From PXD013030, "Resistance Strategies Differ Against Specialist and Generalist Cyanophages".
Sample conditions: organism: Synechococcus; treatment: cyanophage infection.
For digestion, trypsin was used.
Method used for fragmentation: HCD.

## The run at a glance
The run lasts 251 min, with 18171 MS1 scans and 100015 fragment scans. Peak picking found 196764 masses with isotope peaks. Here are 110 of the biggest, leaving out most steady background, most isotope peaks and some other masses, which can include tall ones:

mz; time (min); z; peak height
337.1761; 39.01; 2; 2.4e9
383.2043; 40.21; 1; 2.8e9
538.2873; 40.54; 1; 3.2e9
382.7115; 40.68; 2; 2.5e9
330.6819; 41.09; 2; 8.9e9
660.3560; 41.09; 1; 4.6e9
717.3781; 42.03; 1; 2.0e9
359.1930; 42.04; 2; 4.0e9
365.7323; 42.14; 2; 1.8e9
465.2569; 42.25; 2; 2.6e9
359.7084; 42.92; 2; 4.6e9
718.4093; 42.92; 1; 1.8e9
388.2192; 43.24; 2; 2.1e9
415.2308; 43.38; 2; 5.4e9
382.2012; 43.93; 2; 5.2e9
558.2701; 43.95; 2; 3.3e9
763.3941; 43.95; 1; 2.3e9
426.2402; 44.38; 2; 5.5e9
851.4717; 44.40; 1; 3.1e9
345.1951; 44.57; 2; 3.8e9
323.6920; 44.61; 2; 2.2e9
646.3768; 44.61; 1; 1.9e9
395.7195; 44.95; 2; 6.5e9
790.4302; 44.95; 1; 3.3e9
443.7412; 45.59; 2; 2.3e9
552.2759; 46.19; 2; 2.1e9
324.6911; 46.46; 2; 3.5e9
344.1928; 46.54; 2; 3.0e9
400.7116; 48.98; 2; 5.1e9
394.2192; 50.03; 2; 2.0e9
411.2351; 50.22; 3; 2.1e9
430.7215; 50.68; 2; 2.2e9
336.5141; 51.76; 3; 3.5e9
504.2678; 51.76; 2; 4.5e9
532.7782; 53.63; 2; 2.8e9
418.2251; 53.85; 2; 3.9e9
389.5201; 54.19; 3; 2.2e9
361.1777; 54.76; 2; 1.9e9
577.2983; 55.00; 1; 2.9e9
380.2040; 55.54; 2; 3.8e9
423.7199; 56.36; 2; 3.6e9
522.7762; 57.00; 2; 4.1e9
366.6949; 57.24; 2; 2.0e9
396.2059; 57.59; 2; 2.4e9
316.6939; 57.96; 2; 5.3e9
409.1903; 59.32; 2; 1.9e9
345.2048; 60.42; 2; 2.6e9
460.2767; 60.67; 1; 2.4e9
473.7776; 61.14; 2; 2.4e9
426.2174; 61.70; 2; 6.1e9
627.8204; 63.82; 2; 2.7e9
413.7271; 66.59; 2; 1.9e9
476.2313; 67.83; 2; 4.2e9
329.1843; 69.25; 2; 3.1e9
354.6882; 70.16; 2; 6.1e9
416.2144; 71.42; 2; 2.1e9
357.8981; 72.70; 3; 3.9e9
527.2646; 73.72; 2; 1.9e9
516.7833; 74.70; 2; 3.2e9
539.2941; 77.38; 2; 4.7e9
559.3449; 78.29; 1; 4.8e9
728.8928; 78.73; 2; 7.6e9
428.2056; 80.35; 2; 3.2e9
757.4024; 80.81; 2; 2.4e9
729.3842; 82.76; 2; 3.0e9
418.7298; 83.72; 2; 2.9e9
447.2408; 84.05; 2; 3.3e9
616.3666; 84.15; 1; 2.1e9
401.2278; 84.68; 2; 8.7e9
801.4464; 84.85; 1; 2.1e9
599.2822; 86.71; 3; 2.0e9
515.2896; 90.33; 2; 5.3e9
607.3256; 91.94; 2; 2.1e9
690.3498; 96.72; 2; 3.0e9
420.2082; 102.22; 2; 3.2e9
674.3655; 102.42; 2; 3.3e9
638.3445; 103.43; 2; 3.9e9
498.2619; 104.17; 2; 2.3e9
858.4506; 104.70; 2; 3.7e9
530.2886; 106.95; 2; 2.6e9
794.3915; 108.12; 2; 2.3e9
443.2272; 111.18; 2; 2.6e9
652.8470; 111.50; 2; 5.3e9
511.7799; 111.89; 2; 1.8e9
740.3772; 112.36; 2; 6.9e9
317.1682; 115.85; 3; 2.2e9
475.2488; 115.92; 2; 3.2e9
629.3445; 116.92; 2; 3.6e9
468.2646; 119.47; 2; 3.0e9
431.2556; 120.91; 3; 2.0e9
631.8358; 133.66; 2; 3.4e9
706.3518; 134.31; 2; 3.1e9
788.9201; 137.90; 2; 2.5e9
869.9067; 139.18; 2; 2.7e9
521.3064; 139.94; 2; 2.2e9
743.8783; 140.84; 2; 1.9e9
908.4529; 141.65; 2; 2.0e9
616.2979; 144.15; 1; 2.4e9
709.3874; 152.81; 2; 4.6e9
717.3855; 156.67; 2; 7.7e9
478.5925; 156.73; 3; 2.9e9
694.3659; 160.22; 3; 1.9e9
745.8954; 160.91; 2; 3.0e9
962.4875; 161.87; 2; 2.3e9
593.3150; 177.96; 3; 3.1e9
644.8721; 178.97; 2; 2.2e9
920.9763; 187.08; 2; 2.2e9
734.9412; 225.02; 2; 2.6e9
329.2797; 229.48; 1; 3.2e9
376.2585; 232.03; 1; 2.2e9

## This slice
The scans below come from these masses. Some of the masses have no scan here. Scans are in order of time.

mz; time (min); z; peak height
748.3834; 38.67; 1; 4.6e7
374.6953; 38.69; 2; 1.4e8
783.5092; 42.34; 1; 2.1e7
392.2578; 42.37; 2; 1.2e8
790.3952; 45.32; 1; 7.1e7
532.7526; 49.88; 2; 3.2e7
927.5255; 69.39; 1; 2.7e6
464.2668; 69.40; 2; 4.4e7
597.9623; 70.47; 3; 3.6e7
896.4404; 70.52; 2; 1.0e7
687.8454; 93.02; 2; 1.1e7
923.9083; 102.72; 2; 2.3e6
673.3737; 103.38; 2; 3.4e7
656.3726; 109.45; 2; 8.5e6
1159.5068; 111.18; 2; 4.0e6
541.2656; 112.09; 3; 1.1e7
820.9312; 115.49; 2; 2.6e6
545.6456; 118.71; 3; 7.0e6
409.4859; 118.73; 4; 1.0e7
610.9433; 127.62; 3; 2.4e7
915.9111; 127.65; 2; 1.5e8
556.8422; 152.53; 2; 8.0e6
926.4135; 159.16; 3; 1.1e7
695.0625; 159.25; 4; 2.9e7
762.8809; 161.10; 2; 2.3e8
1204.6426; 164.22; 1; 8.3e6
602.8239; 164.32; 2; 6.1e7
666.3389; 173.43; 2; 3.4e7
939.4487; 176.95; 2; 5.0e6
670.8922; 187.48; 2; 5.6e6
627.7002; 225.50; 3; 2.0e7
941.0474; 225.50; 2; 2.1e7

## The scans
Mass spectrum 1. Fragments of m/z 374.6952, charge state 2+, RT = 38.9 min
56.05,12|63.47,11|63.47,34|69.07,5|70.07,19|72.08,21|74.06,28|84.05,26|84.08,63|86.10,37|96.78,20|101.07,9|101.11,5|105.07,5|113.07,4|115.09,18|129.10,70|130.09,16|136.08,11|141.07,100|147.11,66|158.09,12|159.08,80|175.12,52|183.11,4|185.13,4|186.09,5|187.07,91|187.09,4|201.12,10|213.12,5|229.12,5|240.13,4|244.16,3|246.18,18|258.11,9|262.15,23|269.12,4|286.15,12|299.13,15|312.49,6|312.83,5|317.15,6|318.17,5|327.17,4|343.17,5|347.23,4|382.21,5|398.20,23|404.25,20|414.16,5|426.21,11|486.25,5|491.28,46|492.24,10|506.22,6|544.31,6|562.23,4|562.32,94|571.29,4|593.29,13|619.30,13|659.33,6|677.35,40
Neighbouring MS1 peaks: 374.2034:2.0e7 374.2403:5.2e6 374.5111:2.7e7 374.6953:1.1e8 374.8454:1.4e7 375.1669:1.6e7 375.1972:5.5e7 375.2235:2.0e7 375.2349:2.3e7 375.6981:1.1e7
Potential peptides: {"ADASGTVK": "high"}
Matched peaks:
56.05,12 ?|63.47,11 ?|63.47,34 ?|69.07,5 ?|70.07,19 ?|72.08,21 Imm-V|74.06,28 Imm-T|84.05,26 ?|84.08,63 Imm-K-17|86.10,37 ?|96.78,20 ?|101.07,9 ?|101.11,5 Imm-K|105.07,5 ?|113.07,4 ?|115.09,18 ?|129.10,70 y1-18|130.09,16 y1-17|136.08,11 ?|141.07,100 ?|147.11,66 y1|158.09,12 ?|159.08,80 a2|175.12,52 ?|183.11,4 int TV-18|185.13,4 ?|186.09,5 ?|187.07,91 b2|187.09,4 ?|201.12,10 int TV|213.12,5 ?|229.12,5 ?|240.13,4 ?|244.16,3 ?|246.18,18 y2|258.11,9 b3|262.15,23 ?|269.12,4 ?|286.15,12 ?|299.13,15 ?|312.49,6 ?|312.83,5 ?|317.15,6 int ASGT|318.17,5 ?|327.17,4 ?|343.17,5 ?|347.23,4 y3|382.21,5 ?|398.20,23 ?|404.25,20 y4|414.16,5 ?|426.21,11 ?|486.25,5 ?|491.28,46 y5|492.24,10 ?|506.22,6 ?|544.31,6 y6-18|562.23,4 ?|562.32,94 y6|571.29,4 ?|593.29,13 ?|619.30,13 ?|659.33,6 y7-18|677.35,40 y7

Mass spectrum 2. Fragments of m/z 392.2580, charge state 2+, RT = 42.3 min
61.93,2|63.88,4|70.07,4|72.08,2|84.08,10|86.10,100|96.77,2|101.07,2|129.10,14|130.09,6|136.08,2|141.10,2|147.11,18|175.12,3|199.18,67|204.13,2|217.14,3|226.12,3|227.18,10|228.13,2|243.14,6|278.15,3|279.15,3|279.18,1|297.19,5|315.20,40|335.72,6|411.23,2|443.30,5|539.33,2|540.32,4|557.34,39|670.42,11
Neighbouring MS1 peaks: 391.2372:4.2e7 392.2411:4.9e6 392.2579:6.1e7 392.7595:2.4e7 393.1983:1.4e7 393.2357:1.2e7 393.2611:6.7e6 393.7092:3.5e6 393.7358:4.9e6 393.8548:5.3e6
Potential peptides: {"LINKPAK": "high"}
Matched peaks:
61.93,2 ?|63.88,4 ?|70.07,4 Imm-P|72.08,2 ?|84.08,10 Imm-K-17|86.10,100 Imm-L/I|96.77,2 ?|101.07,2 ?|129.10,14 y1-18|130.09,6 y1-17|136.08,2 ?|141.10,2 ?|147.11,18 y1|175.12,3 ?|199.18,67 a2|204.13,2 ?|217.14,3 ?|226.12,3 ?|227.18,10 b2|228.13,2 int IN|243.14,6 int NK|278.15,3 ?|279.15,3 ?|279.18,1 ?|297.19,5 y3-18|315.20,40 y3|335.72,6 y6^2+|411.23,2 int NKPA|443.30,5 y4|539.33,2 ?|540.32,4 y5-17|557.34,39 y5|670.42,11 y6

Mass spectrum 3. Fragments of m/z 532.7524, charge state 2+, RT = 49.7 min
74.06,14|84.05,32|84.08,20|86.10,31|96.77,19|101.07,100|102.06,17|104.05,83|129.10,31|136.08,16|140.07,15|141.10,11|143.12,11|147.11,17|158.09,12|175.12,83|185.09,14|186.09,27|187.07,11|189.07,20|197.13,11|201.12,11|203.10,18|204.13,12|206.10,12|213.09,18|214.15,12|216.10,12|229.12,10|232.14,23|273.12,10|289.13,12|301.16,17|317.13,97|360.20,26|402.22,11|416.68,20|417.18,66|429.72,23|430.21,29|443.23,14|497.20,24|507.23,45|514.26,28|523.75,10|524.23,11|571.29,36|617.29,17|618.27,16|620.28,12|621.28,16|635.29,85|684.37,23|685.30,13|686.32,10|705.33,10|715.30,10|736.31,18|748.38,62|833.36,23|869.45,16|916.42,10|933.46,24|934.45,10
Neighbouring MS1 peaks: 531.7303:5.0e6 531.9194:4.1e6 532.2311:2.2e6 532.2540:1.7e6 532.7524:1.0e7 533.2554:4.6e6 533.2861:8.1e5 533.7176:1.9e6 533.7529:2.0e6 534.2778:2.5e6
Potential peptides: {"MGQIQM(+15.99)QGR": "high"}
Matched peaks:
74.06,14 ?|84.05,32 Imm-Q-17|84.08,20 ?|86.10,31 Imm-L/I|96.77,19 ?|101.07,100 Imm-Q|102.06,17 ?|104.05,83 Imm-M|129.10,31 ?|136.08,16 ?|140.07,15 ?|141.10,11 ?|143.12,11 ?|147.11,17 ?|158.09,12 y1-17|175.12,83 y1|185.09,14 ?|186.09,27 int GQ|187.07,11 ?|189.07,20 b2|197.13,11 ?|201.12,11 ?|203.10,18 ?|204.13,12 ?|206.10,12 ?|213.09,18 ?|214.15,12 ?|216.10,12 ?|229.12,10 ?|232.14,23 y2|273.12,10 ?|289.13,12 a3|301.16,17 ?|317.13,97 b3|360.20,26 y3|402.22,11 a4|416.68,20 ?|417.18,66 ?|429.72,23 ?|430.21,29 b4|443.23,14 y4-64|497.20,24 ?|507.23,45 y4|514.26,28 ?|523.75,10 parent-18^2+|524.23,11 ?|571.29,36 y5-64|617.29,17 ?|618.27,16 y5-17|620.28,12 ?|621.28,16 ?|635.29,85 y5|684.37,23 ?|685.30,13 ?|686.32,10 ?|705.33,10 ?|715.30,10 ?|736.31,18 ?|748.38,62 y6|833.36,23 b7|869.45,16 y8-64|916.42,10 ?|933.46,24 y8|934.45,10 ?

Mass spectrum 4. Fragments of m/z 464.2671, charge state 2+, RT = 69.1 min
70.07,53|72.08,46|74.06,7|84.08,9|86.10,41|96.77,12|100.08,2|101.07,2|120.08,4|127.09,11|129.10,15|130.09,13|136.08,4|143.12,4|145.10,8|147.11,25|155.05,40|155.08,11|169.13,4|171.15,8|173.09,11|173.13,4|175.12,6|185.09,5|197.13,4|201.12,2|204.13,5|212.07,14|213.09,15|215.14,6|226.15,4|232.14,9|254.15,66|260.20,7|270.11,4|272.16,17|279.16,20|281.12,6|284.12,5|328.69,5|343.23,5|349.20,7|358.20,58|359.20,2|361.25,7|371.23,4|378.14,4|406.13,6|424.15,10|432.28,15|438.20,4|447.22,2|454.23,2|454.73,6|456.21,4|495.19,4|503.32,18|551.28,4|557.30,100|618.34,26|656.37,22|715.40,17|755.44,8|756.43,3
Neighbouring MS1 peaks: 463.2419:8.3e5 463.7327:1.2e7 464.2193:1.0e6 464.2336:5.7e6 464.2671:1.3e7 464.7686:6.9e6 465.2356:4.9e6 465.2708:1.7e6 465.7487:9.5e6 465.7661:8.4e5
Potential peptides: {"ATVVPVEGR": "fairly high"}
Matched peaks:
70.07,53 Imm-P|72.08,46 Imm-V|74.06,7 Imm-T|84.08,9 ?|86.10,41 ?|96.77,12 ?|100.08,2 ?|101.07,2 ?|120.08,4 ?|127.09,11 ?|129.10,15 ?|130.09,13 ?|136.08,4 ?|143.12,4 ?|145.10,8 a2|147.11,25 ?|155.05,40 ?|155.08,11 b2-18|169.13,4 int VP-28|171.15,8 ?|173.09,11 b2|173.13,4 int TV-28|175.12,6 y1|185.09,5 ?|197.13,4 int VP|201.12,2 int TV|204.13,5 ?|212.07,14 ?|213.09,15 ?|215.14,6 ?|226.15,4 ?|232.14,9 y2|254.15,66 b3-18|260.20,7 ?|270.11,4 ?|272.16,17 b3|279.16,20 y5^2+|281.12,6 ?|284.12,5 ?|328.69,5 y6^2+|343.23,5 a4|349.20,7 ?|358.20,58 ?|359.20,2 ?|361.25,7 ?|371.23,4 b4|378.14,4 ?|406.13,6 ?|424.15,10 ?|432.28,15 ?|438.20,4 ?|447.22,2 ?|454.23,2 ?|454.73,6 ?|456.21,4 ?|495.19,4 ?|503.32,18 ?|551.28,4 ?|557.30,100 y5|618.34,26 ?|656.37,22 y6|715.40,17 ?|755.44,8 y7|756.43,3 ?

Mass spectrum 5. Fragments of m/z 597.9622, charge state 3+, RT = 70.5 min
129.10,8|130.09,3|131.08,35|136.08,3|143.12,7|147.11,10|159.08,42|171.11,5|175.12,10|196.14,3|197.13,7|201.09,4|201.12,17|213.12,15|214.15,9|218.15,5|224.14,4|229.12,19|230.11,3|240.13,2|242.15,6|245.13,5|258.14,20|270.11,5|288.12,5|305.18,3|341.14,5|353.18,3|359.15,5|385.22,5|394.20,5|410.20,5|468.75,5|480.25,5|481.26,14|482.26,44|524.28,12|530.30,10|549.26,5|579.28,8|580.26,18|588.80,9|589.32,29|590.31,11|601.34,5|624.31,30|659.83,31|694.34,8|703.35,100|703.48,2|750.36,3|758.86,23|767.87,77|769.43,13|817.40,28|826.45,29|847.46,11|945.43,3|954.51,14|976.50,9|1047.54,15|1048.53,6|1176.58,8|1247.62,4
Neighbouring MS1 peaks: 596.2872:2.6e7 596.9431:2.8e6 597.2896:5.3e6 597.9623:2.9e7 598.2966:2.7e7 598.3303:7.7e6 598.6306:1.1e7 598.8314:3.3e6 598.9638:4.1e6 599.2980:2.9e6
Potential peptides: {"SAVESAAEAETRPSTSAK": "high"}
Matched peaks:
129.10,8 y1-18|130.09,3 y1-17|131.08,35 a2|136.08,3 ?|143.12,7 int AV-28|147.11,10 y1|159.08,42 b2|171.11,5 int AV|175.12,10 ?|196.14,3 ?|197.13,7 ?|201.09,4 int AE|201.12,17 y2-17|213.12,15 ?|214.15,9 ?|218.15,5 y2|224.14,4 ?|229.12,19 int VE|230.11,3 int SAA|240.13,2 b3-18|242.15,6 ?|245.13,5 ?|258.14,20 b3|270.11,5 int ESA-18|288.12,5 int ESA|305.18,3 y3|341.14,5 ?|353.18,3 ?|359.15,5 int ESAA|385.22,5 ?|394.20,5 ?|410.20,5 ?|468.75,5 ?|480.25,5 ?|481.26,14 ?|482.26,44 ?|524.28,12 y10^2+|530.30,10 ?|549.26,5 ?|579.28,8 ?|580.26,18 ?|588.80,9 y11^2+|589.32,29 ?|590.31,11 y6|601.34,5 ?|624.31,30 y12^2+|659.83,31 y13^2+|694.34,8 y14-18^2+|703.35,100 y14^2+|703.48,2 ?|750.36,3 ?|758.86,23 y15-18^2+|767.87,77 y15^2+|769.43,13 ?|817.40,28 y16^2+|826.45,29 ?|847.46,11 y8|945.43,3 ?|954.51,14 ?|976.50,9 y9|1047.54,15 y10|1048.53,6 ?|1176.58,8 y11|1247.62,4 y12

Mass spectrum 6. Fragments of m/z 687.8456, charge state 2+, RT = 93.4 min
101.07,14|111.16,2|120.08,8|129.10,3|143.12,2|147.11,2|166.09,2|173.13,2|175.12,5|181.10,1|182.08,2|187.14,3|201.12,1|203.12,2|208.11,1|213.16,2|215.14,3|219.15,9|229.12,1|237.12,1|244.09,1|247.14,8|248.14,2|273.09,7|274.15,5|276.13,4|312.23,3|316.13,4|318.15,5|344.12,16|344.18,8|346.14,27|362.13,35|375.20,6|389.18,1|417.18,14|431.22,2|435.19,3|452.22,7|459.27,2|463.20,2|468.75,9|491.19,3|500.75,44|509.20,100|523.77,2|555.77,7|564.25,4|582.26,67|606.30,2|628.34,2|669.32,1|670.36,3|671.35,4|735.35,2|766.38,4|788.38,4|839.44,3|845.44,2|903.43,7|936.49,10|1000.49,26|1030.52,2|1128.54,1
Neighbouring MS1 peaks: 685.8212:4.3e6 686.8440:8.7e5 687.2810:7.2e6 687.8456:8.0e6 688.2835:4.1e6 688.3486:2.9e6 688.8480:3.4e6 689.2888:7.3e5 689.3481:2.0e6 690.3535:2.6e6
Potential peptides: {"VFQPPAEM(+15.99)AAAAR": "high"}
Matched peaks:
101.07,14 Imm-Q|111.16,2 ?|120.08,8 Imm-F|129.10,3 ?|143.12,2 ?|147.11,2 ?|166.09,2 ?|173.13,2 ?|175.12,5 y1|181.10,1 ?|182.08,2 ?|187.14,3 ?|201.12,1 ?|203.12,2 ?|208.11,1 ?|213.16,2 ?|215.14,3 ?|219.15,9 a2|229.12,1 ?|237.12,1 ?|244.09,1 ?|247.14,8 b2|248.14,2 ?|273.09,7 ?|274.15,5 ?|276.13,4 ?|312.23,3 ?|316.13,4 ?|318.15,5 ?|344.12,16 ?|344.18,8 ?|346.14,27 ?|362.13,35 ?|375.20,6 b3|389.18,1 ?|417.18,14 ?|431.22,2 ?|435.19,3 ?|452.22,7 y9^2+|459.27,2 y5|463.20,2 ?|468.75,9 y10-64^2+|491.19,3 ?|500.75,44 y10^2+|509.20,100 ?|523.77,2 ?|555.77,7 y11-18^2+|564.25,4 ?|582.26,67 ?|606.30,2 y6|628.34,2 ?|669.32,1 ?|670.36,3 ?|671.35,4 y7-64|735.35,2 y7|766.38,4 ?|788.38,4 y8-18|839.44,3 y9-64|845.44,2 ?|903.43,7 y9|936.49,10 y10-64|1000.49,26 y10|1030.52,2 ?|1128.54,1 y11

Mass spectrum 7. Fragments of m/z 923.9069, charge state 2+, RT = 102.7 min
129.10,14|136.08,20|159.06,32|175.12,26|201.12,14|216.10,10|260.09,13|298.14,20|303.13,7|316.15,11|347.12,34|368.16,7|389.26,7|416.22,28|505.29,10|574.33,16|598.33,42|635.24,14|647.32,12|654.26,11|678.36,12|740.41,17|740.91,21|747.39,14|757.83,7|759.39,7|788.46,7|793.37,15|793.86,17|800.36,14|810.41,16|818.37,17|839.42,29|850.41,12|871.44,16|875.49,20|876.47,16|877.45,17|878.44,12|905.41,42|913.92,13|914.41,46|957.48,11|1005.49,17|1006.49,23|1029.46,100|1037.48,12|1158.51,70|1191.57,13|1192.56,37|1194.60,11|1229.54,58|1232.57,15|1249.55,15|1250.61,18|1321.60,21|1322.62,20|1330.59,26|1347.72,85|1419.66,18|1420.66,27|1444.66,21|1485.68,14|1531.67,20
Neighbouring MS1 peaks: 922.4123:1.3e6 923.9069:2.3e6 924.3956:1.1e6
Potential peptides: not identified

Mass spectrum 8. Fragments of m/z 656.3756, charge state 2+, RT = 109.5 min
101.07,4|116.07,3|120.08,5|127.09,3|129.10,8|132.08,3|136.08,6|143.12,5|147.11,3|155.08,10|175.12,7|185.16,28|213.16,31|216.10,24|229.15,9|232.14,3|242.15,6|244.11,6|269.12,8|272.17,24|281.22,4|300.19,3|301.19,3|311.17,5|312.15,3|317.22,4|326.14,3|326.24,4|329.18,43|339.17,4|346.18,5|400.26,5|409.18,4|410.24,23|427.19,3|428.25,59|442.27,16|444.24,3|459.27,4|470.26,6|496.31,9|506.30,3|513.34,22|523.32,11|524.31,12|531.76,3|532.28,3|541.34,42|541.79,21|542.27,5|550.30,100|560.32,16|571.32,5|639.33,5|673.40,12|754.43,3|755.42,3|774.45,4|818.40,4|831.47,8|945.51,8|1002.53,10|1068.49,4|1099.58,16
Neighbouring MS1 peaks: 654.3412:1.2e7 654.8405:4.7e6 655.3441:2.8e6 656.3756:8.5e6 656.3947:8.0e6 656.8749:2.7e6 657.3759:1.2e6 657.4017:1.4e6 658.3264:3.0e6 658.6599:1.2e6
Potential peptides: {"LVPGNGTITINGR": "high"}
Matched peaks:
101.07,4 ?|116.07,3 ?|120.08,5 ?|127.09,3 ?|129.10,8 ?|132.08,3 ?|136.08,6 ?|143.12,5 ?|147.11,3 ?|155.08,10 ?|175.12,7 y1|185.16,28 a2|213.16,31 b2|216.10,24 ?|229.15,9 ?|232.14,3 y2|242.15,6 ?|244.11,6 ?|269.12,8 int PGN|272.17,24 ?|281.22,4 ?|300.19,3 ?|301.19,3 ?|311.17,5 int TIN-18|312.15,3 ?|317.22,4 ?|326.14,3 int PGNG|326.24,4 ?|329.18,43 int TIN|339.17,4 ?|346.18,5 y3|400.26,5 ?|409.18,4 ?|410.24,23 ?|427.19,3 ?|428.25,59 ?|442.27,16 int ITIN|444.24,3 ?|459.27,4 y4|470.26,6 ?|496.31,9 ?|506.30,3 ?|513.34,22 ?|523.32,11 ?|524.31,12 ?|531.76,3 ?|532.28,3 ?|541.34,42 ?|541.79,21 y11-17^2+|542.27,5 ?|550.30,100 y11^2+|560.32,16 y5|571.32,5 ?|639.33,5 ?|673.40,12 y6|754.43,3 ?|755.42,3 ?|774.45,4 y7|818.40,4 ?|831.47,8 y8|945.51,8 y9|1002.53,10 y10|1068.49,4 ?|1099.58,16 y11

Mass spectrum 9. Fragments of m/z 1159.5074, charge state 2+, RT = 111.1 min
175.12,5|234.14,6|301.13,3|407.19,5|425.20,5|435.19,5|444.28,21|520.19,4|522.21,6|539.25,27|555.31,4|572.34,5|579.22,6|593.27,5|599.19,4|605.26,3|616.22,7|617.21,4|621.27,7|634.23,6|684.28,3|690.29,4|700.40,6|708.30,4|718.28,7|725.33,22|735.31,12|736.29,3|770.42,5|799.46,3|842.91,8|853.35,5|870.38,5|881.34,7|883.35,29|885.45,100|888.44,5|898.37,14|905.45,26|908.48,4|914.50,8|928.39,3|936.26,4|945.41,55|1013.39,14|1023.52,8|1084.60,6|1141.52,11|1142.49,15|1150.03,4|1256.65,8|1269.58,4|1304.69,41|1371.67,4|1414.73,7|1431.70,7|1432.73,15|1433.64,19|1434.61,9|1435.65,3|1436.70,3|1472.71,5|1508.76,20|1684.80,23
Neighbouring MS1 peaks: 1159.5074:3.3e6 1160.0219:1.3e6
Potential peptides: {"SDTDTNPDTDGDGIDVQQPISK": "fairly high"}
Matched peaks:
175.12,5 ?|234.14,6 y2|301.13,3 ?|407.19,5 ?|425.20,5 ?|435.19,5 ?|444.28,21 y4|520.19,4 b5|522.21,6 ?|539.25,27 ?|555.31,4 y5-17|572.34,5 y5|579.22,6 ?|593.27,5 ?|599.19,4 ?|605.26,3 ?|616.22,7 b6-18|617.21,4 b6-17|621.27,7 ?|634.23,6 b6|684.28,3 ?|690.29,4 ?|700.40,6 y6|708.30,4 ?|718.28,7 ?|725.33,22 ?|735.31,12 ?|736.29,3 ?|770.42,5 ?|799.46,3 y7|842.91,8 y16^2+|853.35,5 ?|870.38,5 ?|881.34,7 ?|883.35,29 ?|885.45,100 ?|888.44,5 ?|898.37,14 ?|905.45,26 ?|908.48,4 ?|914.50,8 y8|928.39,3 ?|936.26,4 ?|945.41,55 ?|1013.39,14 ?|1023.52,8 ?|1084.60,6 y10|1141.52,11 ?|1142.49,15 ?|1150.03,4 ?|1256.65,8 y12|1269.58,4 ?|1304.69,41 ?|1371.67,4 y13|1414.73,7 ?|1431.70,7 ?|1432.73,15 ?|1433.64,19 ?|1434.61,9 ?|1435.65,3 ?|1436.70,3 ?|1472.71,5 y14|1508.76,20 ?|1684.80,23 y16

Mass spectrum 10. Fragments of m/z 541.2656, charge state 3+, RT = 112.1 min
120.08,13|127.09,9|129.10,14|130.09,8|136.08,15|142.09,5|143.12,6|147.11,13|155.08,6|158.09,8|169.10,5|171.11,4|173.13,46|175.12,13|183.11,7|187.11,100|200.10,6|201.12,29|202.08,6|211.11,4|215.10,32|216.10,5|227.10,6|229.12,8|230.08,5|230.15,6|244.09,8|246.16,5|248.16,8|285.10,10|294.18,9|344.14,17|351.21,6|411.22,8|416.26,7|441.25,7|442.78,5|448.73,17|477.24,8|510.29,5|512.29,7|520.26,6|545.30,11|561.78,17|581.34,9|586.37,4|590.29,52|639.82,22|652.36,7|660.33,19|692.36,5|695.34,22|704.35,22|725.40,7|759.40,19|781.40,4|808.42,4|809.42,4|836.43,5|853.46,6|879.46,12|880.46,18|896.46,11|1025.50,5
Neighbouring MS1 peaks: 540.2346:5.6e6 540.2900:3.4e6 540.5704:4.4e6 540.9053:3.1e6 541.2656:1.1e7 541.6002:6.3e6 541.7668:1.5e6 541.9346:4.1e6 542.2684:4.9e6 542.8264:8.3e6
Potential peptides: {"DVEVGPEHVDEGLAR": "high"}
Matched peaks:
120.08,13 ?|127.09,9 int GP-28|129.10,14 ?|130.09,8 ?|136.08,15 ?|142.09,5 ?|143.12,6 int GL-28|147.11,13 ?|155.08,6 int GP|158.09,8 y1-17|169.10,5 ?|171.11,4 int GL|173.13,46 ?|175.12,13 y1|183.11,7 ?|187.11,100 a2|200.10,6 ?|201.12,29 int VE-28|202.08,6 ?|211.11,4 int VE-18|215.10,32 b2|216.10,5 ?|227.10,6 int PE|229.12,8 int VE|230.08,5 ?|230.15,6 ?|244.09,8 ?|246.16,5 y2|248.16,8 ?|285.10,10 ?|294.18,9 ?|344.14,17 b3|351.21,6 ?|411.22,8 ?|416.26,7 y4|441.25,7 ?|442.78,5 ?|448.73,17 y8^2+|477.24,8 ?|510.29,5 ?|512.29,7 ?|520.26,6 ?|545.30,11 y5|561.78,17 y10^2+|581.34,9 ?|586.37,4 ?|590.29,52 y11^2+|639.82,22 y12^2+|652.36,7 ?|660.33,19 y6|692.36,5 ?|695.34,22 y13-18^2+|704.35,22 y13^2+|725.40,7 ?|759.40,19 y7|781.40,4 ?|808.42,4 ?|809.42,4 ?|836.43,5 ?|853.46,6 ?|879.46,12 ?|880.46,18 ?|896.46,11 y8|1025.50,5 y9

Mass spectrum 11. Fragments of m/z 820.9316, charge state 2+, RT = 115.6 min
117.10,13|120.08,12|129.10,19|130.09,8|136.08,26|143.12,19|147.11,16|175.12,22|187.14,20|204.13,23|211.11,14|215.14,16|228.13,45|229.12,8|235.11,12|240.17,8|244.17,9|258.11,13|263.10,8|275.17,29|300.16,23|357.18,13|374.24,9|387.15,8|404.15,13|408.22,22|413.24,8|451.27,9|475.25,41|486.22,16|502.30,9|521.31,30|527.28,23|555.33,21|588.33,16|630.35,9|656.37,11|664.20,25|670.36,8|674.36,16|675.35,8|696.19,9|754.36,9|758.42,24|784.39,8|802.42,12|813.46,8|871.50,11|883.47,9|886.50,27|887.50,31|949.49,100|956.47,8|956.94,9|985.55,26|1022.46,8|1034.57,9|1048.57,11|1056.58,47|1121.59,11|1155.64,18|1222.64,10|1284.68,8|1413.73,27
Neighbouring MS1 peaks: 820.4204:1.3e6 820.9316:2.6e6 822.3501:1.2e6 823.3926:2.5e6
Potential peptides: {"VQEQ(+0.98)VANIQQQVAGK": "high"}
Matched peaks:
117.10,13 ?|120.08,12 ?|129.10,19 y1-18|130.09,8 y1-17|136.08,26 ?|143.12,19 ?|147.11,16 y1|175.12,22 ?|187.14,20 ?|204.13,23 y2|211.11,14 b2-17|215.14,16 ?|228.13,45 b2|229.12,8 ?|235.11,12 ?|240.17,8 ?|244.17,9 ?|258.11,13 ?|263.10,8 ?|275.17,29 y3|300.16,23 int Q(+0.98)VA|357.18,13 b3|374.24,9 y4|387.15,8 int QEQ(+0.98)|404.15,13 ?|408.22,22 ?|413.24,8 ?|451.27,9 ?|475.25,41 ?|486.22,16 b4|502.30,9 y5|521.31,30 ?|527.28,23 ?|555.33,21 ?|588.33,16 ?|630.35,9 y6|656.37,11 ?|664.20,25 ?|670.36,8 ?|674.36,16 ?|675.35,8 ?|696.19,9 ?|754.36,9 ?|758.42,24 y7|784.39,8 ?|802.42,12 ?|813.46,8 ?|871.50,11 y8|883.47,9 ?|886.50,27 ?|887.50,31 ?|949.49,100 ?|956.47,8 ?|956.94,9 ?|985.55,26 y9|1022.46,8 ?|1034.57,9 ?|1048.57,11 ?|1056.58,47 y10|1121.59,11 ?|1155.64,18 y11|1222.64,10 ?|1284.68,8 y12|1413.73,27 y13

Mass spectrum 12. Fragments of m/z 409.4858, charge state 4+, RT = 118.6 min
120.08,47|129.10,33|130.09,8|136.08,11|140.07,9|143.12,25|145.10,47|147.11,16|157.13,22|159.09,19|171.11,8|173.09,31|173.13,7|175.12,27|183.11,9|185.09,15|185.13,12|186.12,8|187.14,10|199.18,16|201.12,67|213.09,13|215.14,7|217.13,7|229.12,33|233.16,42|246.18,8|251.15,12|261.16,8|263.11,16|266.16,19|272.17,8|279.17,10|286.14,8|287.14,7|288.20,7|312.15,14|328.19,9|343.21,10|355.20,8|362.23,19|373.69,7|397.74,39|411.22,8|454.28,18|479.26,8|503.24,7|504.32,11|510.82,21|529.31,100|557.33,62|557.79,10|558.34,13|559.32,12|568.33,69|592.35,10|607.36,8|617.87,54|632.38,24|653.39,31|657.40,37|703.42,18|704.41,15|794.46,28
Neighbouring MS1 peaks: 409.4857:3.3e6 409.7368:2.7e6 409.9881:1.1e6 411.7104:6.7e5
Potential peptides: {"VETAVDLLHKPSGIR": "high"}
Matched peaks:
120.08,47 ?|129.10,33 ?|130.09,8 ?|136.08,11 ?|140.07,9 ?|143.12,25 int AV-28|145.10,47 int TA-28|147.11,16 ?|157.13,22 ?|159.09,19 ?|171.11,8 int AV|173.09,31 int TA|173.13,7 ?|175.12,27 y1|183.11,9 ?|185.09,15 int PS|185.13,12 ?|186.12,8 ?|187.14,10 ?|199.18,16 ?|201.12,67 a2|213.09,13 ?|215.14,7 ?|217.13,7 ?|229.12,33 b2|233.16,42 ?|246.18,8 ?|251.15,12 int LH|261.16,8 ?|263.11,16 ?|266.16,19 int HK|272.17,8 ?|279.17,10 ?|286.14,8 int AVD|287.14,7 ?|288.20,7 y2|312.15,14 b3-18|328.19,9 int VDL|343.21,10 ?|355.20,8 int PSGI|362.23,19 ?|373.69,7 ?|397.74,39 y7^2+|411.22,8 ?|454.28,18 y8^2+|479.26,8 int DLLH|503.24,7 ?|504.32,11 ?|510.82,21 y9^2+|529.31,100 y5|557.33,62 ?|557.79,10 ?|558.34,13 ?|559.32,12 y10-18^2+|568.33,69 y10^2+|592.35,10 ?|607.36,8 ?|617.87,54 y11^2+|632.38,24 ?|653.39,31 y12^2+|657.40,37 y6|703.42,18 ?|704.41,15 ?|794.46,28 y7

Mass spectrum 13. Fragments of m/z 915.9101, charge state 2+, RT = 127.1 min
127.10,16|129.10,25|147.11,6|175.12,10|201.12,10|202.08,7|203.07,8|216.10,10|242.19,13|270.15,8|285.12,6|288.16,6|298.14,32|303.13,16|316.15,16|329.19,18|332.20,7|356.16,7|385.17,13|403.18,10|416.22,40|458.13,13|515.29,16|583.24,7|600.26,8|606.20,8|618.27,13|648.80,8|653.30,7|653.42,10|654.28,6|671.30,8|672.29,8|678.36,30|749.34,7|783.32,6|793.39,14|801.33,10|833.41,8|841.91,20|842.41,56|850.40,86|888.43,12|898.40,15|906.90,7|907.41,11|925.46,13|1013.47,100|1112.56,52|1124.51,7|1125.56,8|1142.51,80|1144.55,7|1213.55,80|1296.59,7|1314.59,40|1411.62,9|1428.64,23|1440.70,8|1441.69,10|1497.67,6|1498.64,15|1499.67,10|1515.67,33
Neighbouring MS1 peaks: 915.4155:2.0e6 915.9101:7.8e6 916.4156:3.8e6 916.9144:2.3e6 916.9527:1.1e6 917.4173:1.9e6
Potential peptides: {"DSISNTAEYGDYVSGPR": "high"}
Matched peaks:
127.10,16 ?|129.10,25 ?|147.11,6 ?|175.12,10 y1|201.12,10 int SI|202.08,7 int SN|203.07,8 b2|216.10,10 int NT|242.19,13 ?|270.15,8 ?|285.12,6 int SNT-18|288.16,6 a3|298.14,32 b3-18|303.13,16 int SNT|316.15,16 b3|329.19,18 y3|332.20,7 ?|356.16,7 ?|385.17,13 b4-18|403.18,10 b4|416.22,40 y4|458.13,13 ?|515.29,16 y5|583.24,7 ?|600.26,8 b6-18|606.20,8 ?|618.27,13 b6|648.80,8 y12-18^2+|653.30,7 ?|653.42,10 ?|654.28,6 ?|671.30,8 b7-18|672.29,8 ?|678.36,30 y6|749.34,7 y14-18^2+|783.32,6 ?|793.39,14 y7|801.33,10 b8-17|833.41,8 ?|841.91,20 ?|842.41,56 ?|850.40,86 y8|888.43,12 ?|898.40,15 ?|906.90,7 parent-18^2+|907.41,11 ?|925.46,13 ?|1013.47,100 y9|1112.56,52 ?|1124.51,7 ?|1125.56,8 ?|1142.51,80 y10|1144.55,7 ?|1213.55,80 y11|1296.59,7 y12-18|1314.59,40 y12|1411.62,9 y13-17|1428.64,23 y13|1440.70,8 ?|1441.69,10 ?|1497.67,6 y14-18|1498.64,15 y14-17|1499.67,10 ?|1515.67,33 y14

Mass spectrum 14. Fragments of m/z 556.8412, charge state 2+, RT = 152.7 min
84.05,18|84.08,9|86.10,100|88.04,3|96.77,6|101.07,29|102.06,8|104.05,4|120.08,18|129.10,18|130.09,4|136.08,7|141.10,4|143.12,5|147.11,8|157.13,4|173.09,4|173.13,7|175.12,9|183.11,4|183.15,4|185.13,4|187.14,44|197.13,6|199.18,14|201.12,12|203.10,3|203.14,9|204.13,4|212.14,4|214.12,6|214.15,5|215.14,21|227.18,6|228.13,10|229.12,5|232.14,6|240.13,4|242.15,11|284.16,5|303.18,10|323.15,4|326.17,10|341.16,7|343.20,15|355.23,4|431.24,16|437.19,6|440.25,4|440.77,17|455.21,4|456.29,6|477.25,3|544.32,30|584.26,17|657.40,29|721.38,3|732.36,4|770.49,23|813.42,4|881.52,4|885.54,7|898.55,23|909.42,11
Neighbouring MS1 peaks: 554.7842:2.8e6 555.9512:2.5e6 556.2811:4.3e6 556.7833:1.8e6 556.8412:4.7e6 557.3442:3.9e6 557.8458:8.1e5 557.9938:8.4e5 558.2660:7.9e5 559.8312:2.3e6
Potential peptides: {"TLQLLLQAGR": "high"}
Matched peaks:
84.05,18 Imm-Q-17|84.08,9 ?|86.10,100 Imm-L/I|88.04,3 ?|96.77,6 ?|101.07,29 Imm-Q|102.06,8 ?|104.05,4 ?|120.08,18 ?|129.10,18 ?|130.09,4 ?|136.08,7 ?|141.10,4 ?|143.12,5 ?|147.11,8 ?|157.13,4 ?|173.09,4 ?|173.13,7 ?|175.12,9 y1|183.11,4 ?|183.15,4 ?|185.13,4 ?|187.14,44 a2|197.13,6 b2-18|199.18,14 int LL-28|201.12,12 ?|203.10,3 ?|203.14,9 ?|204.13,4 ?|212.14,4 ?|214.12,6 ?|214.15,5 int LQ-28|215.14,21 b2|227.18,6 int LL|228.13,10 ?|229.12,5 ?|232.14,6 y2|240.13,4 ?|242.15,11 int LQ|284.16,5 ?|303.18,10 y3|323.15,4 ?|326.17,10 b3-17|341.16,7 ?|343.20,15 b3|355.23,4 int LQL|431.24,16 y4|437.19,6 ?|440.25,4 ?|440.77,17 ?|455.21,4 ?|456.29,6 b4|477.25,3 ?|544.32,30 y5|584.26,17 ?|657.40,29 y6|721.38,3 ?|732.36,4 ?|770.49,23 y7|813.42,4 ?|881.52,4 y8-17|885.54,7 ?|898.55,23 y8|909.42,11 ?

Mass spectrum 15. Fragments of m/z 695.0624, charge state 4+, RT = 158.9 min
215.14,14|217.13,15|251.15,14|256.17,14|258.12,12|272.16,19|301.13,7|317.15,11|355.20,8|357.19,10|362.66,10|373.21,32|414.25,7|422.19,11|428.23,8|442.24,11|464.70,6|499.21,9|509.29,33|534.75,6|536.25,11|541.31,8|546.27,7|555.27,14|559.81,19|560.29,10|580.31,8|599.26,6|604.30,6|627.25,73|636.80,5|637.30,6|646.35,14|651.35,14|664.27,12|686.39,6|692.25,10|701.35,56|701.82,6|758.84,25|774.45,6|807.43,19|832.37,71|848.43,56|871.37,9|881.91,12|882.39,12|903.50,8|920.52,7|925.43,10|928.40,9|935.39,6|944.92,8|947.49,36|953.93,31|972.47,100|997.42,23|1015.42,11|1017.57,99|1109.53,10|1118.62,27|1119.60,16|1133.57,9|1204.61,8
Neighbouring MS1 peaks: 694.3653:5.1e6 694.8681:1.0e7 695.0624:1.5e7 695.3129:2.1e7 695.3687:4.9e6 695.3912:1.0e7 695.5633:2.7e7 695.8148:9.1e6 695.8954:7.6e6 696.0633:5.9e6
Potential peptides: {"LHSEC(+57.02)PFGSVFDEYHPNDSAALER": "high"}
Matched peaks:
215.14,14 ?|217.13,15 ?|251.15,14 b2|256.17,14 int AAL|258.12,12 ?|272.16,19 ?|301.13,7 int YH|317.15,11 ?|355.20,8 ?|357.19,10 ?|362.66,10 b6^2+|373.21,32 ?|414.25,7 ?|422.19,11 ?|428.23,8 ?|442.24,11 ?|464.70,6 b8^2+|499.21,9 b9-18^2+|509.29,33 ?|534.75,6 ?|536.25,11 ?|541.31,8 y5-18|546.27,7 y10-18^2+|555.27,14 y10^2+|559.81,19 ?|560.29,10 ?|580.31,8 ?|599.26,6 a5|604.30,6 ?|627.25,73 b5|636.80,5 y11^2+|637.30,6 y11^2+ isotope|646.35,14 y6|651.35,14 ?|664.27,12 ?|686.39,6 ?|692.25,10 ?|701.35,56 ?|701.82,6 ?|758.84,25 y13^2+|774.45,6 ?|807.43,19 ?|832.37,71 y14^2+|848.43,56 ?|871.37,9 b7|881.91,12 y15^2+|882.39,12 ?|903.50,8 ?|920.52,7 ?|925.43,10 y16^2+|928.40,9 b8|935.39,6 ?|944.92,8 y17-18^2+|947.49,36 ?|953.93,31 y17^2+|972.47,100 y9|997.42,23 b9-18|1015.42,11 b9|1017.57,99 ?|1109.53,10 y10|1118.62,27 ?|1119.60,16 ?|1133.57,9 ?|1204.61,8 ?

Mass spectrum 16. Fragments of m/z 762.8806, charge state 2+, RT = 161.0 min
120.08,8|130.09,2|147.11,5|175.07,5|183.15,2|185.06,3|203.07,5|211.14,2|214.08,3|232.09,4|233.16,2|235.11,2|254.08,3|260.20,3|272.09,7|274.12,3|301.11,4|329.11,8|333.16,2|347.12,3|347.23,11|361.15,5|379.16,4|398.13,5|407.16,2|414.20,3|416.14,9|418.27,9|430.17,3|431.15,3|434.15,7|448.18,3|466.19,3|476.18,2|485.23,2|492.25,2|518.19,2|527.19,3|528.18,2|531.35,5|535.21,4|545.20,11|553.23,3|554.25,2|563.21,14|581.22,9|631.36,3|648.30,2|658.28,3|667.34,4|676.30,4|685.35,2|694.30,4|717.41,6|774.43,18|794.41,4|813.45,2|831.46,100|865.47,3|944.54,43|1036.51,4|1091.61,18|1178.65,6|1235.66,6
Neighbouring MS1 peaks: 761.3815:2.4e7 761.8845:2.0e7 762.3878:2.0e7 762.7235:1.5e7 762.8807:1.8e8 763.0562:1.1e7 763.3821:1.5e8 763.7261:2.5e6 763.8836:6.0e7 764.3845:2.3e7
Potential peptides: {"DSSGSFIGGGELASLK": "high"}
Matched peaks:
120.08,8 Imm-F|130.09,2 y1-17|147.11,5 y1|175.07,5 a2|183.15,2 ?|185.06,3 b2-18|203.07,5 b2|211.14,2 ?|214.08,3 int SSG-18|232.09,4 int SSG|233.16,2 ?|235.11,2 int SF|254.08,3 ?|260.20,3 y2|272.09,7 b3-18|274.12,3 ?|301.11,4 int GGGE|329.11,8 b4-18|333.16,2 ?|347.12,3 b4|347.23,11 y3|361.15,5 ?|379.16,4 int SGSF|398.13,5 ?|407.16,2 ?|414.20,3 ?|416.14,9 b5-18|418.27,9 y4|430.17,3 ?|431.15,3 ?|434.15,7 b5|448.18,3 ?|466.19,3 ?|476.18,2 ?|485.23,2 ?|492.25,2 ?|518.19,2 ?|527.19,3 ?|528.18,2 ?|531.35,5 y5|535.21,4 ?|545.20,11 ?|553.23,3 a6|554.25,2 ?|563.21,14 b6-18|581.22,9 b6|631.36,3 ?|648.30,2 ?|658.28,3 ?|667.34,4 ?|676.30,4 b7-18|685.35,2 ?|694.30,4 b7|717.41,6 y7|774.43,18 y8|794.41,4 ?|813.45,2 y9-18|831.46,100 y9|865.47,3 ?|944.54,43 y10|1036.51,4 ?|1091.61,18 y11|1178.65,6 y12|1235.66,6 y13

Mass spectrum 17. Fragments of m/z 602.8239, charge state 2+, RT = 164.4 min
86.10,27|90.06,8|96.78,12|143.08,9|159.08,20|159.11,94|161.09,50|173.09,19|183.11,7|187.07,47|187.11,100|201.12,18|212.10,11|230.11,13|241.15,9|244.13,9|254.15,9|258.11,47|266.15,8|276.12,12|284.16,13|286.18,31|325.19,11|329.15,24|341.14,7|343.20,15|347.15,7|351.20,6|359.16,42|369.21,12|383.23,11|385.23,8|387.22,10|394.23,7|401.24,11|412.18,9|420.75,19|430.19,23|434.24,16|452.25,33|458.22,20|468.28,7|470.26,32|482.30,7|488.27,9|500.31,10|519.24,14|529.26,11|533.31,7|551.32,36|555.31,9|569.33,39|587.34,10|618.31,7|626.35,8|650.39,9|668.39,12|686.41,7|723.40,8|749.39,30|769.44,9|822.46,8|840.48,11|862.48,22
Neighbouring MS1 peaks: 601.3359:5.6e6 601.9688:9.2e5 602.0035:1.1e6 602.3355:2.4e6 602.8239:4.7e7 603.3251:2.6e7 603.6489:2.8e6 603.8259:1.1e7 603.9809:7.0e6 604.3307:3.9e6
Potential peptides: {"SVVTTVVTAADAA": "high"}
Matched peaks:
86.10,27 ?|90.06,8 y1|96.78,12 ?|143.08,9 y2-18|159.08,20 int AD-28|159.11,94 a2|161.09,50 y2|173.09,19 int TA|183.11,7 int VT-18|187.07,47 int AD|187.11,100 b2|201.12,18 int VT|212.10,11 ?|230.11,13 ?|241.15,9 ?|244.13,9 int TAA|254.15,9 ?|258.11,47 y3-18|266.15,8 ?|276.12,12 y3|284.16,13 ?|286.18,31 b3|325.19,11 ?|329.15,24 y4-18|341.14,7 ?|343.20,15 int VTAA|347.15,7 y4|351.20,6 ?|359.16,42 int TAAD|369.21,12 b4-18|383.23,11 ?|385.23,8 ?|387.22,10 b4|394.23,7 ?|401.24,11 int VVTT|412.18,9 ?|420.75,19 ?|430.19,23 ?|434.24,16 ?|452.25,33 ?|458.22,20 ?|468.28,7 ?|470.26,32 b5-18|482.30,7 ?|488.27,9 b5|500.31,10 ?|519.24,14 y6|529.26,11 ?|533.31,7 ?|551.32,36 ?|555.31,9 ?|569.33,39 b6-18|587.34,10 b6|618.31,7 y7|626.35,8 ?|650.39,9 ?|668.39,12 b7-18|686.41,7 b7|723.40,8 ?|749.39,30 ?|769.44,9 b8-18|822.46,8 ?|840.48,11 b9-18|862.48,22 ?

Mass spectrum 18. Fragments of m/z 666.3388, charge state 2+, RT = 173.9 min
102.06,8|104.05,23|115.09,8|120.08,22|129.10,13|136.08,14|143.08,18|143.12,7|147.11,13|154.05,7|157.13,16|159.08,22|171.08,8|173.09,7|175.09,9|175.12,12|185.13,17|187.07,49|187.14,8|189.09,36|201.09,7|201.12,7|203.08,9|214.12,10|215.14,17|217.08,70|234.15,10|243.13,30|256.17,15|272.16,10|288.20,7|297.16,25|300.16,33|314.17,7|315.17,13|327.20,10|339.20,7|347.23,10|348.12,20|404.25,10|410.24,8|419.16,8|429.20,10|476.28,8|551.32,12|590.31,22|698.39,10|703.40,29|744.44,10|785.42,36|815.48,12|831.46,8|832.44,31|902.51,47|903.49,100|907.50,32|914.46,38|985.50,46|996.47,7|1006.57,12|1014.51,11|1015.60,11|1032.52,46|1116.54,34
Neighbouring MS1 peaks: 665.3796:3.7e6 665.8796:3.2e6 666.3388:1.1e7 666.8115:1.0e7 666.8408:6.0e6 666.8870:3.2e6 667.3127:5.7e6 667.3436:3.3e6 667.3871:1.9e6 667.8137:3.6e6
Potential peptides: {"DALEAEINELSK": "high"}
Matched peaks:
102.06,8 Imm-E|104.05,23 ?|115.09,8 ?|120.08,22 ?|129.10,13 y1-18|136.08,14 ?|143.08,18 ?|143.12,7 ?|147.11,13 y1|154.05,7 ?|157.13,16 ?|159.08,22 a2|171.08,8 ?|173.09,7 ?|175.09,9 ?|175.12,12 ?|185.13,17 ?|187.07,49 b2|187.14,8 ?|189.09,36 ?|201.09,7 ?|201.12,7 ?|203.08,9 ?|214.12,10 ?|215.14,17 ?|217.08,70 ?|234.15,10 y2|243.13,30 ?|256.17,15 ?|272.16,10 a3|288.20,7 ?|297.16,25 ?|300.16,33 b3|314.17,7 int ALE|315.17,13 ?|327.20,10 ?|339.20,7 ?|347.23,10 y3|348.12,20 ?|404.25,10 ?|410.24,8 ?|419.16,8 ?|429.20,10 b4|476.28,8 y4|551.32,12 ?|590.31,22 y5|698.39,10 ?|703.40,29 y6|744.44,10 ?|785.42,36 ?|815.48,12 ?|831.46,8 ?|832.44,31 y7|902.51,47 ?|903.49,100 y8|907.50,32 ?|914.46,38 ?|985.50,46 ?|996.47,7 ?|1006.57,12 ?|1014.51,11 y9-18|1015.60,11 ?|1032.52,46 y9|1116.54,34 ?
Probably co-isolated: AAATISANASAIIR [z=2] - b2 143.08, y1 175.12, b3 214.12, y2 288.20, b4 315.17, y7 744.44, y8 815.48, y9 902.51, y10 1015.60

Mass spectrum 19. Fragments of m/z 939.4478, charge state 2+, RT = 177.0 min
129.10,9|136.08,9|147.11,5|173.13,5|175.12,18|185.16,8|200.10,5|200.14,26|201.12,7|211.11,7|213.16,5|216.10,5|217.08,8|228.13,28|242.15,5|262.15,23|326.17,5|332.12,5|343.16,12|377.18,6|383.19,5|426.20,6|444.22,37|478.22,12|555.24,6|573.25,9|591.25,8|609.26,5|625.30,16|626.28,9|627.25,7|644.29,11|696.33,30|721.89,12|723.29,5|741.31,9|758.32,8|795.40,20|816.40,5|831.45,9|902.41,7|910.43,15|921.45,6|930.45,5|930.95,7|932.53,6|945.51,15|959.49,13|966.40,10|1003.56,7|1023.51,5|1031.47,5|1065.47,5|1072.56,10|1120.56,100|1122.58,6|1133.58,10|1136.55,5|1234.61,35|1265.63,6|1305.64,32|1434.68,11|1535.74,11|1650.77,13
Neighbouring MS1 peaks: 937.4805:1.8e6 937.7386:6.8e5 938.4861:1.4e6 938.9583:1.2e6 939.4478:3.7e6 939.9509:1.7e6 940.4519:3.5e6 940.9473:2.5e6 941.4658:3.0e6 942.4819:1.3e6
Potential peptides: {"NLDTEANPLDVAFTDSR": "high"}
Matched peaks:
129.10,9 ?|136.08,9 ?|147.11,5 ?|173.13,5 ?|175.12,18 y1|185.16,8 ?|200.10,5 ?|200.14,26 a2|201.12,7 ?|211.11,7 b2-17|213.16,5 ?|216.10,5 ?|217.08,8 int DT|228.13,28 b2|242.15,5 ?|262.15,23 y2|326.17,5 int PLD|332.12,5 ?|343.16,12 b3|377.18,6 y3|383.19,5 ?|426.20,6 b4-18|444.22,37 ?|478.22,12 y4|555.24,6 b5-18|573.25,9 b5|591.25,8 ?|609.26,5 ?|625.30,16 y5|626.28,9 b6-18|627.25,7 b6-17|644.29,11 b6|696.33,30 y6|721.89,12 ?|723.29,5 ?|741.31,9 b7-17|758.32,8 ?|795.40,20 y7|816.40,5 ?|831.45,9 ?|902.41,7 ?|910.43,15 y8|921.45,6 ?|930.45,5 parent-18^2+|930.95,7 parent-18^2+ isotope|932.53,6 ?|945.51,15 ?|959.49,13 ?|966.40,10 ?|1003.56,7 ?|1023.51,5 y9|1031.47,5 ?|1065.47,5 b10-18|1072.56,10 ?|1120.56,100 y10|1122.58,6 ?|1133.58,10 ?|1136.55,5 ?|1234.61,35 y11|1265.63,6 ?|1305.64,32 y12|1434.68,11 y13|1535.74,11 y14|1650.77,13 y15

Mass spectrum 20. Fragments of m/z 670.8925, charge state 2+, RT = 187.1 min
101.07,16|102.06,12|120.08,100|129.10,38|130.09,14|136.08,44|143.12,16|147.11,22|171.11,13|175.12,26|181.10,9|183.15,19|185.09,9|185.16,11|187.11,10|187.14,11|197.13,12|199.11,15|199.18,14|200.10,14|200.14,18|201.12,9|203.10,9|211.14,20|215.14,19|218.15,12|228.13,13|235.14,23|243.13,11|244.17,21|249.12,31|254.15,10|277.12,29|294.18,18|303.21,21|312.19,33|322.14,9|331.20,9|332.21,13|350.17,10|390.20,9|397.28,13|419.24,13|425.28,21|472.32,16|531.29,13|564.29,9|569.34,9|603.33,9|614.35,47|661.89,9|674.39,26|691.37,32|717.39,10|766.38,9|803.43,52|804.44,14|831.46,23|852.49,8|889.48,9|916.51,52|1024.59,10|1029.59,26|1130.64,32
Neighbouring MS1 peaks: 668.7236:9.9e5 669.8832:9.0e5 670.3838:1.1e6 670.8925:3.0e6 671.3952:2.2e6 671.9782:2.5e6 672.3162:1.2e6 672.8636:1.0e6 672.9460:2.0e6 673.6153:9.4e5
Potential peptides: {"LPTLLESDLLAR": "high"}
Matched peaks:
101.07,16 ?|102.06,12 Imm-E|120.08,100 ?|129.10,38 ?|130.09,14 ?|136.08,44 ?|143.12,16 ?|147.11,22 ?|171.11,13 ?|175.12,26 y1|181.10,9 ?|183.15,19 a2|185.09,9 ?|185.16,11 ?|187.11,10 ?|187.14,11 ?|197.13,12 ?|199.11,15 ?|199.18,14 ?|200.10,14 ?|200.14,18 ?|201.12,9 ?|203.10,9 ?|211.14,20 b2|215.14,19 ?|218.15,12 ?|228.13,13 ?|235.14,23 ?|243.13,11 ?|244.17,21 ?|249.12,31 ?|254.15,10 ?|277.12,29 ?|294.18,18 b3-18|303.21,21 ?|312.19,33 b3|322.14,9 ?|331.20,9 ?|332.21,13 ?|350.17,10 ?|390.20,9 ?|397.28,13 a4|419.24,13 ?|425.28,21 b4|472.32,16 y4|531.29,13 ?|564.29,9 ?|569.34,9 y5-18|603.33,9 ?|614.35,47 y11^2+|661.89,9 parent-18^2+|674.39,26 y6|691.37,32 ?|717.39,10 ?|766.38,9 ?|803.43,52 y7|804.44,14 ?|831.46,23 ?|852.49,8 ?|889.48,9 ?|916.51,52 y8|1024.59,10 ?|1029.59,26 y9|1130.64,32 y10

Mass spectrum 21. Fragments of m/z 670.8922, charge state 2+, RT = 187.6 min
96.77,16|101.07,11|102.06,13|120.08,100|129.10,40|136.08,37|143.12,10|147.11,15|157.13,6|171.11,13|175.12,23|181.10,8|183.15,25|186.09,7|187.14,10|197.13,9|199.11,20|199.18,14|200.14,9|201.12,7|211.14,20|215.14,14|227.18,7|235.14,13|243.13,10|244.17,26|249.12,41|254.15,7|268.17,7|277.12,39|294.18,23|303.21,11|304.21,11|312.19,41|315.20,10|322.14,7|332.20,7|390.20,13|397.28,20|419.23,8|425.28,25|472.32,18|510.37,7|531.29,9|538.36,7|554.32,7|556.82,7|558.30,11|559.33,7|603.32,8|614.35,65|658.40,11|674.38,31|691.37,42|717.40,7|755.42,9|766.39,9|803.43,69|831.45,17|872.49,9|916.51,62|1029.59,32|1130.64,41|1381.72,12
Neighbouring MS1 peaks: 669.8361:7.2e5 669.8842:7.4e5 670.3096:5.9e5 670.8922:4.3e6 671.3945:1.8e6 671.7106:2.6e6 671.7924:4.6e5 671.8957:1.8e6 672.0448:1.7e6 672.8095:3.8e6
Same precursor as scan 20 and at about the same time. The peaks in common include scan 20's y1, y4, y6, y7, y8, y9, y10 and y11^2+.
Potential peptides: {"LPTLLESDLLAR": "high"}
Matched peaks:
96.77,16 ?|101.07,11 ?|102.06,13 Imm-E|120.08,100 ?|129.10,40 ?|136.08,37 ?|143.12,10 ?|147.11,15 ?|157.13,6 ?|171.11,13 ?|175.12,23 y1|181.10,8 ?|183.15,25 a2|186.09,7 ?|187.14,10 ?|197.13,9 ?|199.11,20 ?|199.18,14 ?|200.14,9 ?|201.12,7 ?|211.14,20 b2|215.14,14 ?|227.18,7 ?|235.14,13 ?|243.13,10 ?|244.17,26 ?|249.12,41 ?|254.15,7 ?|268.17,7 ?|277.12,39 ?|294.18,23 b3-18|303.21,11 ?|304.21,11 ?|312.19,41 b3|315.20,10 ?|322.14,7 ?|332.20,7 ?|390.20,13 ?|397.28,20 a4|419.23,8 ?|425.28,25 b4|472.32,18 y4|510.37,7 a5|531.29,9 ?|538.36,7 b5|554.32,7 ?|556.82,7 y10-18^2+|558.30,11 ?|559.33,7 ?|603.32,8 ?|614.35,65 y11^2+|658.40,11 ?|674.38,31 y6|691.37,42 ?|717.40,7 ?|755.42,9 ?|766.39,9 ?|803.43,69 y7|831.45,17 ?|872.49,9 ?|916.51,62 y8|1029.59,32 y9|1130.64,41 y10|1381.72,12 ?
Probably co-isolated: FELIKPPTDVDVVMIAPK [z=3] - y1 147.11, y2 244.17, b2 277.12, y3 315.20, b3 390.20, y5 559.33, y6 658.40, y8 872.49

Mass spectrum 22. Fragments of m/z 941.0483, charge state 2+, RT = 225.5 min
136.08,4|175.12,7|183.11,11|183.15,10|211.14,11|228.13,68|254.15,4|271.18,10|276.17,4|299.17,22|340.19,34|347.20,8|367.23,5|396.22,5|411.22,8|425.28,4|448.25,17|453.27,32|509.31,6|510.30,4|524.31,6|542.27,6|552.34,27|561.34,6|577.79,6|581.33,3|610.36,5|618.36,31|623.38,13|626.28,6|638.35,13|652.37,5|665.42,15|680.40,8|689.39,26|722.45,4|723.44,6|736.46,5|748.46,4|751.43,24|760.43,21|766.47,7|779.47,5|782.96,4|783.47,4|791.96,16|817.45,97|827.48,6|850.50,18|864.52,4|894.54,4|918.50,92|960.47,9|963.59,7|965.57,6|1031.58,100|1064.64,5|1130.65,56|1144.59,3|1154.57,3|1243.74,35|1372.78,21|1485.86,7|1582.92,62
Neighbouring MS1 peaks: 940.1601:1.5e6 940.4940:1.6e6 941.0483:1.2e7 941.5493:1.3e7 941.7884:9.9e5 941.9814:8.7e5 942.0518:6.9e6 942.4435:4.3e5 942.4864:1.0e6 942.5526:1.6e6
Potential peptides: {"GAVAPLELVLTGAAGLTATR": "high"}
Matched peaks:
136.08,4 ?|175.12,7 y1|183.11,11 ?|183.15,10 int PL-28|211.14,11 int PL|228.13,68 b3|254.15,4 ?|271.18,10 a4|276.17,4 y2|299.17,22 b4|340.19,34 int PLE|347.20,8 y3|367.23,5 ?|396.22,5 b5|411.22,8 int APLE|425.28,4 ?|448.25,17 y4|453.27,32 int PLEL|509.31,6 b6|510.30,4 ?|524.31,6 ?|542.27,6 ?|552.34,27 int PLELV|561.34,6 y5|577.79,6 ?|581.33,3 ?|610.36,5 a7|618.36,31 y6|623.38,13 ?|626.28,6 ?|638.35,13 b7|652.37,5 ?|665.42,15 int PLELVL|680.40,8 ?|689.39,26 y7|722.45,4 ?|723.44,6 a8|736.46,5 ?|748.46,4 ?|751.43,24 b8|760.43,21 y8|766.47,7 ?|779.47,5 ?|782.96,4 y16-18^2+|783.47,4 ?|791.96,16 y16^2+|817.45,97 y9|827.48,6 y17^2+|850.50,18 b9|864.52,4 ?|894.54,4 ?|918.50,92 y10|960.47,9 ?|963.59,7 b10|965.57,6 ?|1031.58,100 y11|1064.64,5 b11|1130.65,56 y12|1144.59,3 ?|1154.57,3 ?|1243.74,35 y13|1372.78,21 y14|1485.86,7 y15|1582.92,62 y16

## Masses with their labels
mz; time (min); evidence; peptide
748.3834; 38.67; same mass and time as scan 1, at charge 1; ADASGTVK
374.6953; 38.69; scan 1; ADASGTVK
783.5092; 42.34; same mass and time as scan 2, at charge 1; LINKPAK
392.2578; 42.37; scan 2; LINKPAK
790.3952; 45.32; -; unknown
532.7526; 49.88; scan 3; MGQIQM(+15.99)QGR
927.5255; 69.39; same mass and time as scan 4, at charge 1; ATVVPVEGR
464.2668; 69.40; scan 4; ATVVPVEGR
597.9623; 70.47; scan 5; SAVESAAEAETRPSTSAK
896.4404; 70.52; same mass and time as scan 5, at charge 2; SAVESAAEAETRPSTSAK
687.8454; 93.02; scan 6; VFQPPAEM(+15.99)AAAAR
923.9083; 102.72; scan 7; unknown
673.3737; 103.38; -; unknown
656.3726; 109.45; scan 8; LVPGNGTITINGR
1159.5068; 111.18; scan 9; SDTDTNPDTDGDGIDVQQPISK
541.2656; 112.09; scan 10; DVEVGPEHVDEGLAR
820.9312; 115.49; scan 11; VQEQ(+0.98)VANIQQQVAGK
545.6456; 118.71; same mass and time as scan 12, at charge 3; VETAVDLLHKPSGIR
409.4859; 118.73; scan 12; VETAVDLLHKPSGIR
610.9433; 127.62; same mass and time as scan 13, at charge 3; DSISNTAEYGDYVSGPR
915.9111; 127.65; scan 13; DSISNTAEYGDYVSGPR
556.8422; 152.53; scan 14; TLQLLLQAGR
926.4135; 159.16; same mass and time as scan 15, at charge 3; LHSEC(+57.02)PFGSVFDEYHPNDSAALER
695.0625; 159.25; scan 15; LHSEC(+57.02)PFGSVFDEYHPNDSAALER
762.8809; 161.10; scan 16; DSSGSFIGGGELASLK
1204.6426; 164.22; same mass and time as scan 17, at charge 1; SVVTTVVTAADAA
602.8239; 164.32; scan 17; SVVTTVVTAADAA
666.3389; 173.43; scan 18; DALEAEINELSK
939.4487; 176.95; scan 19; NLDTEANPLDVAFTDSR
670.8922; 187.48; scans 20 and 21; LPTLLESDLLAR
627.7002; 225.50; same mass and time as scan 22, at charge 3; GAVAPLELVLTGAAGLTATR
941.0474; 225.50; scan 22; GAVAPLELVLTGAAGLTATR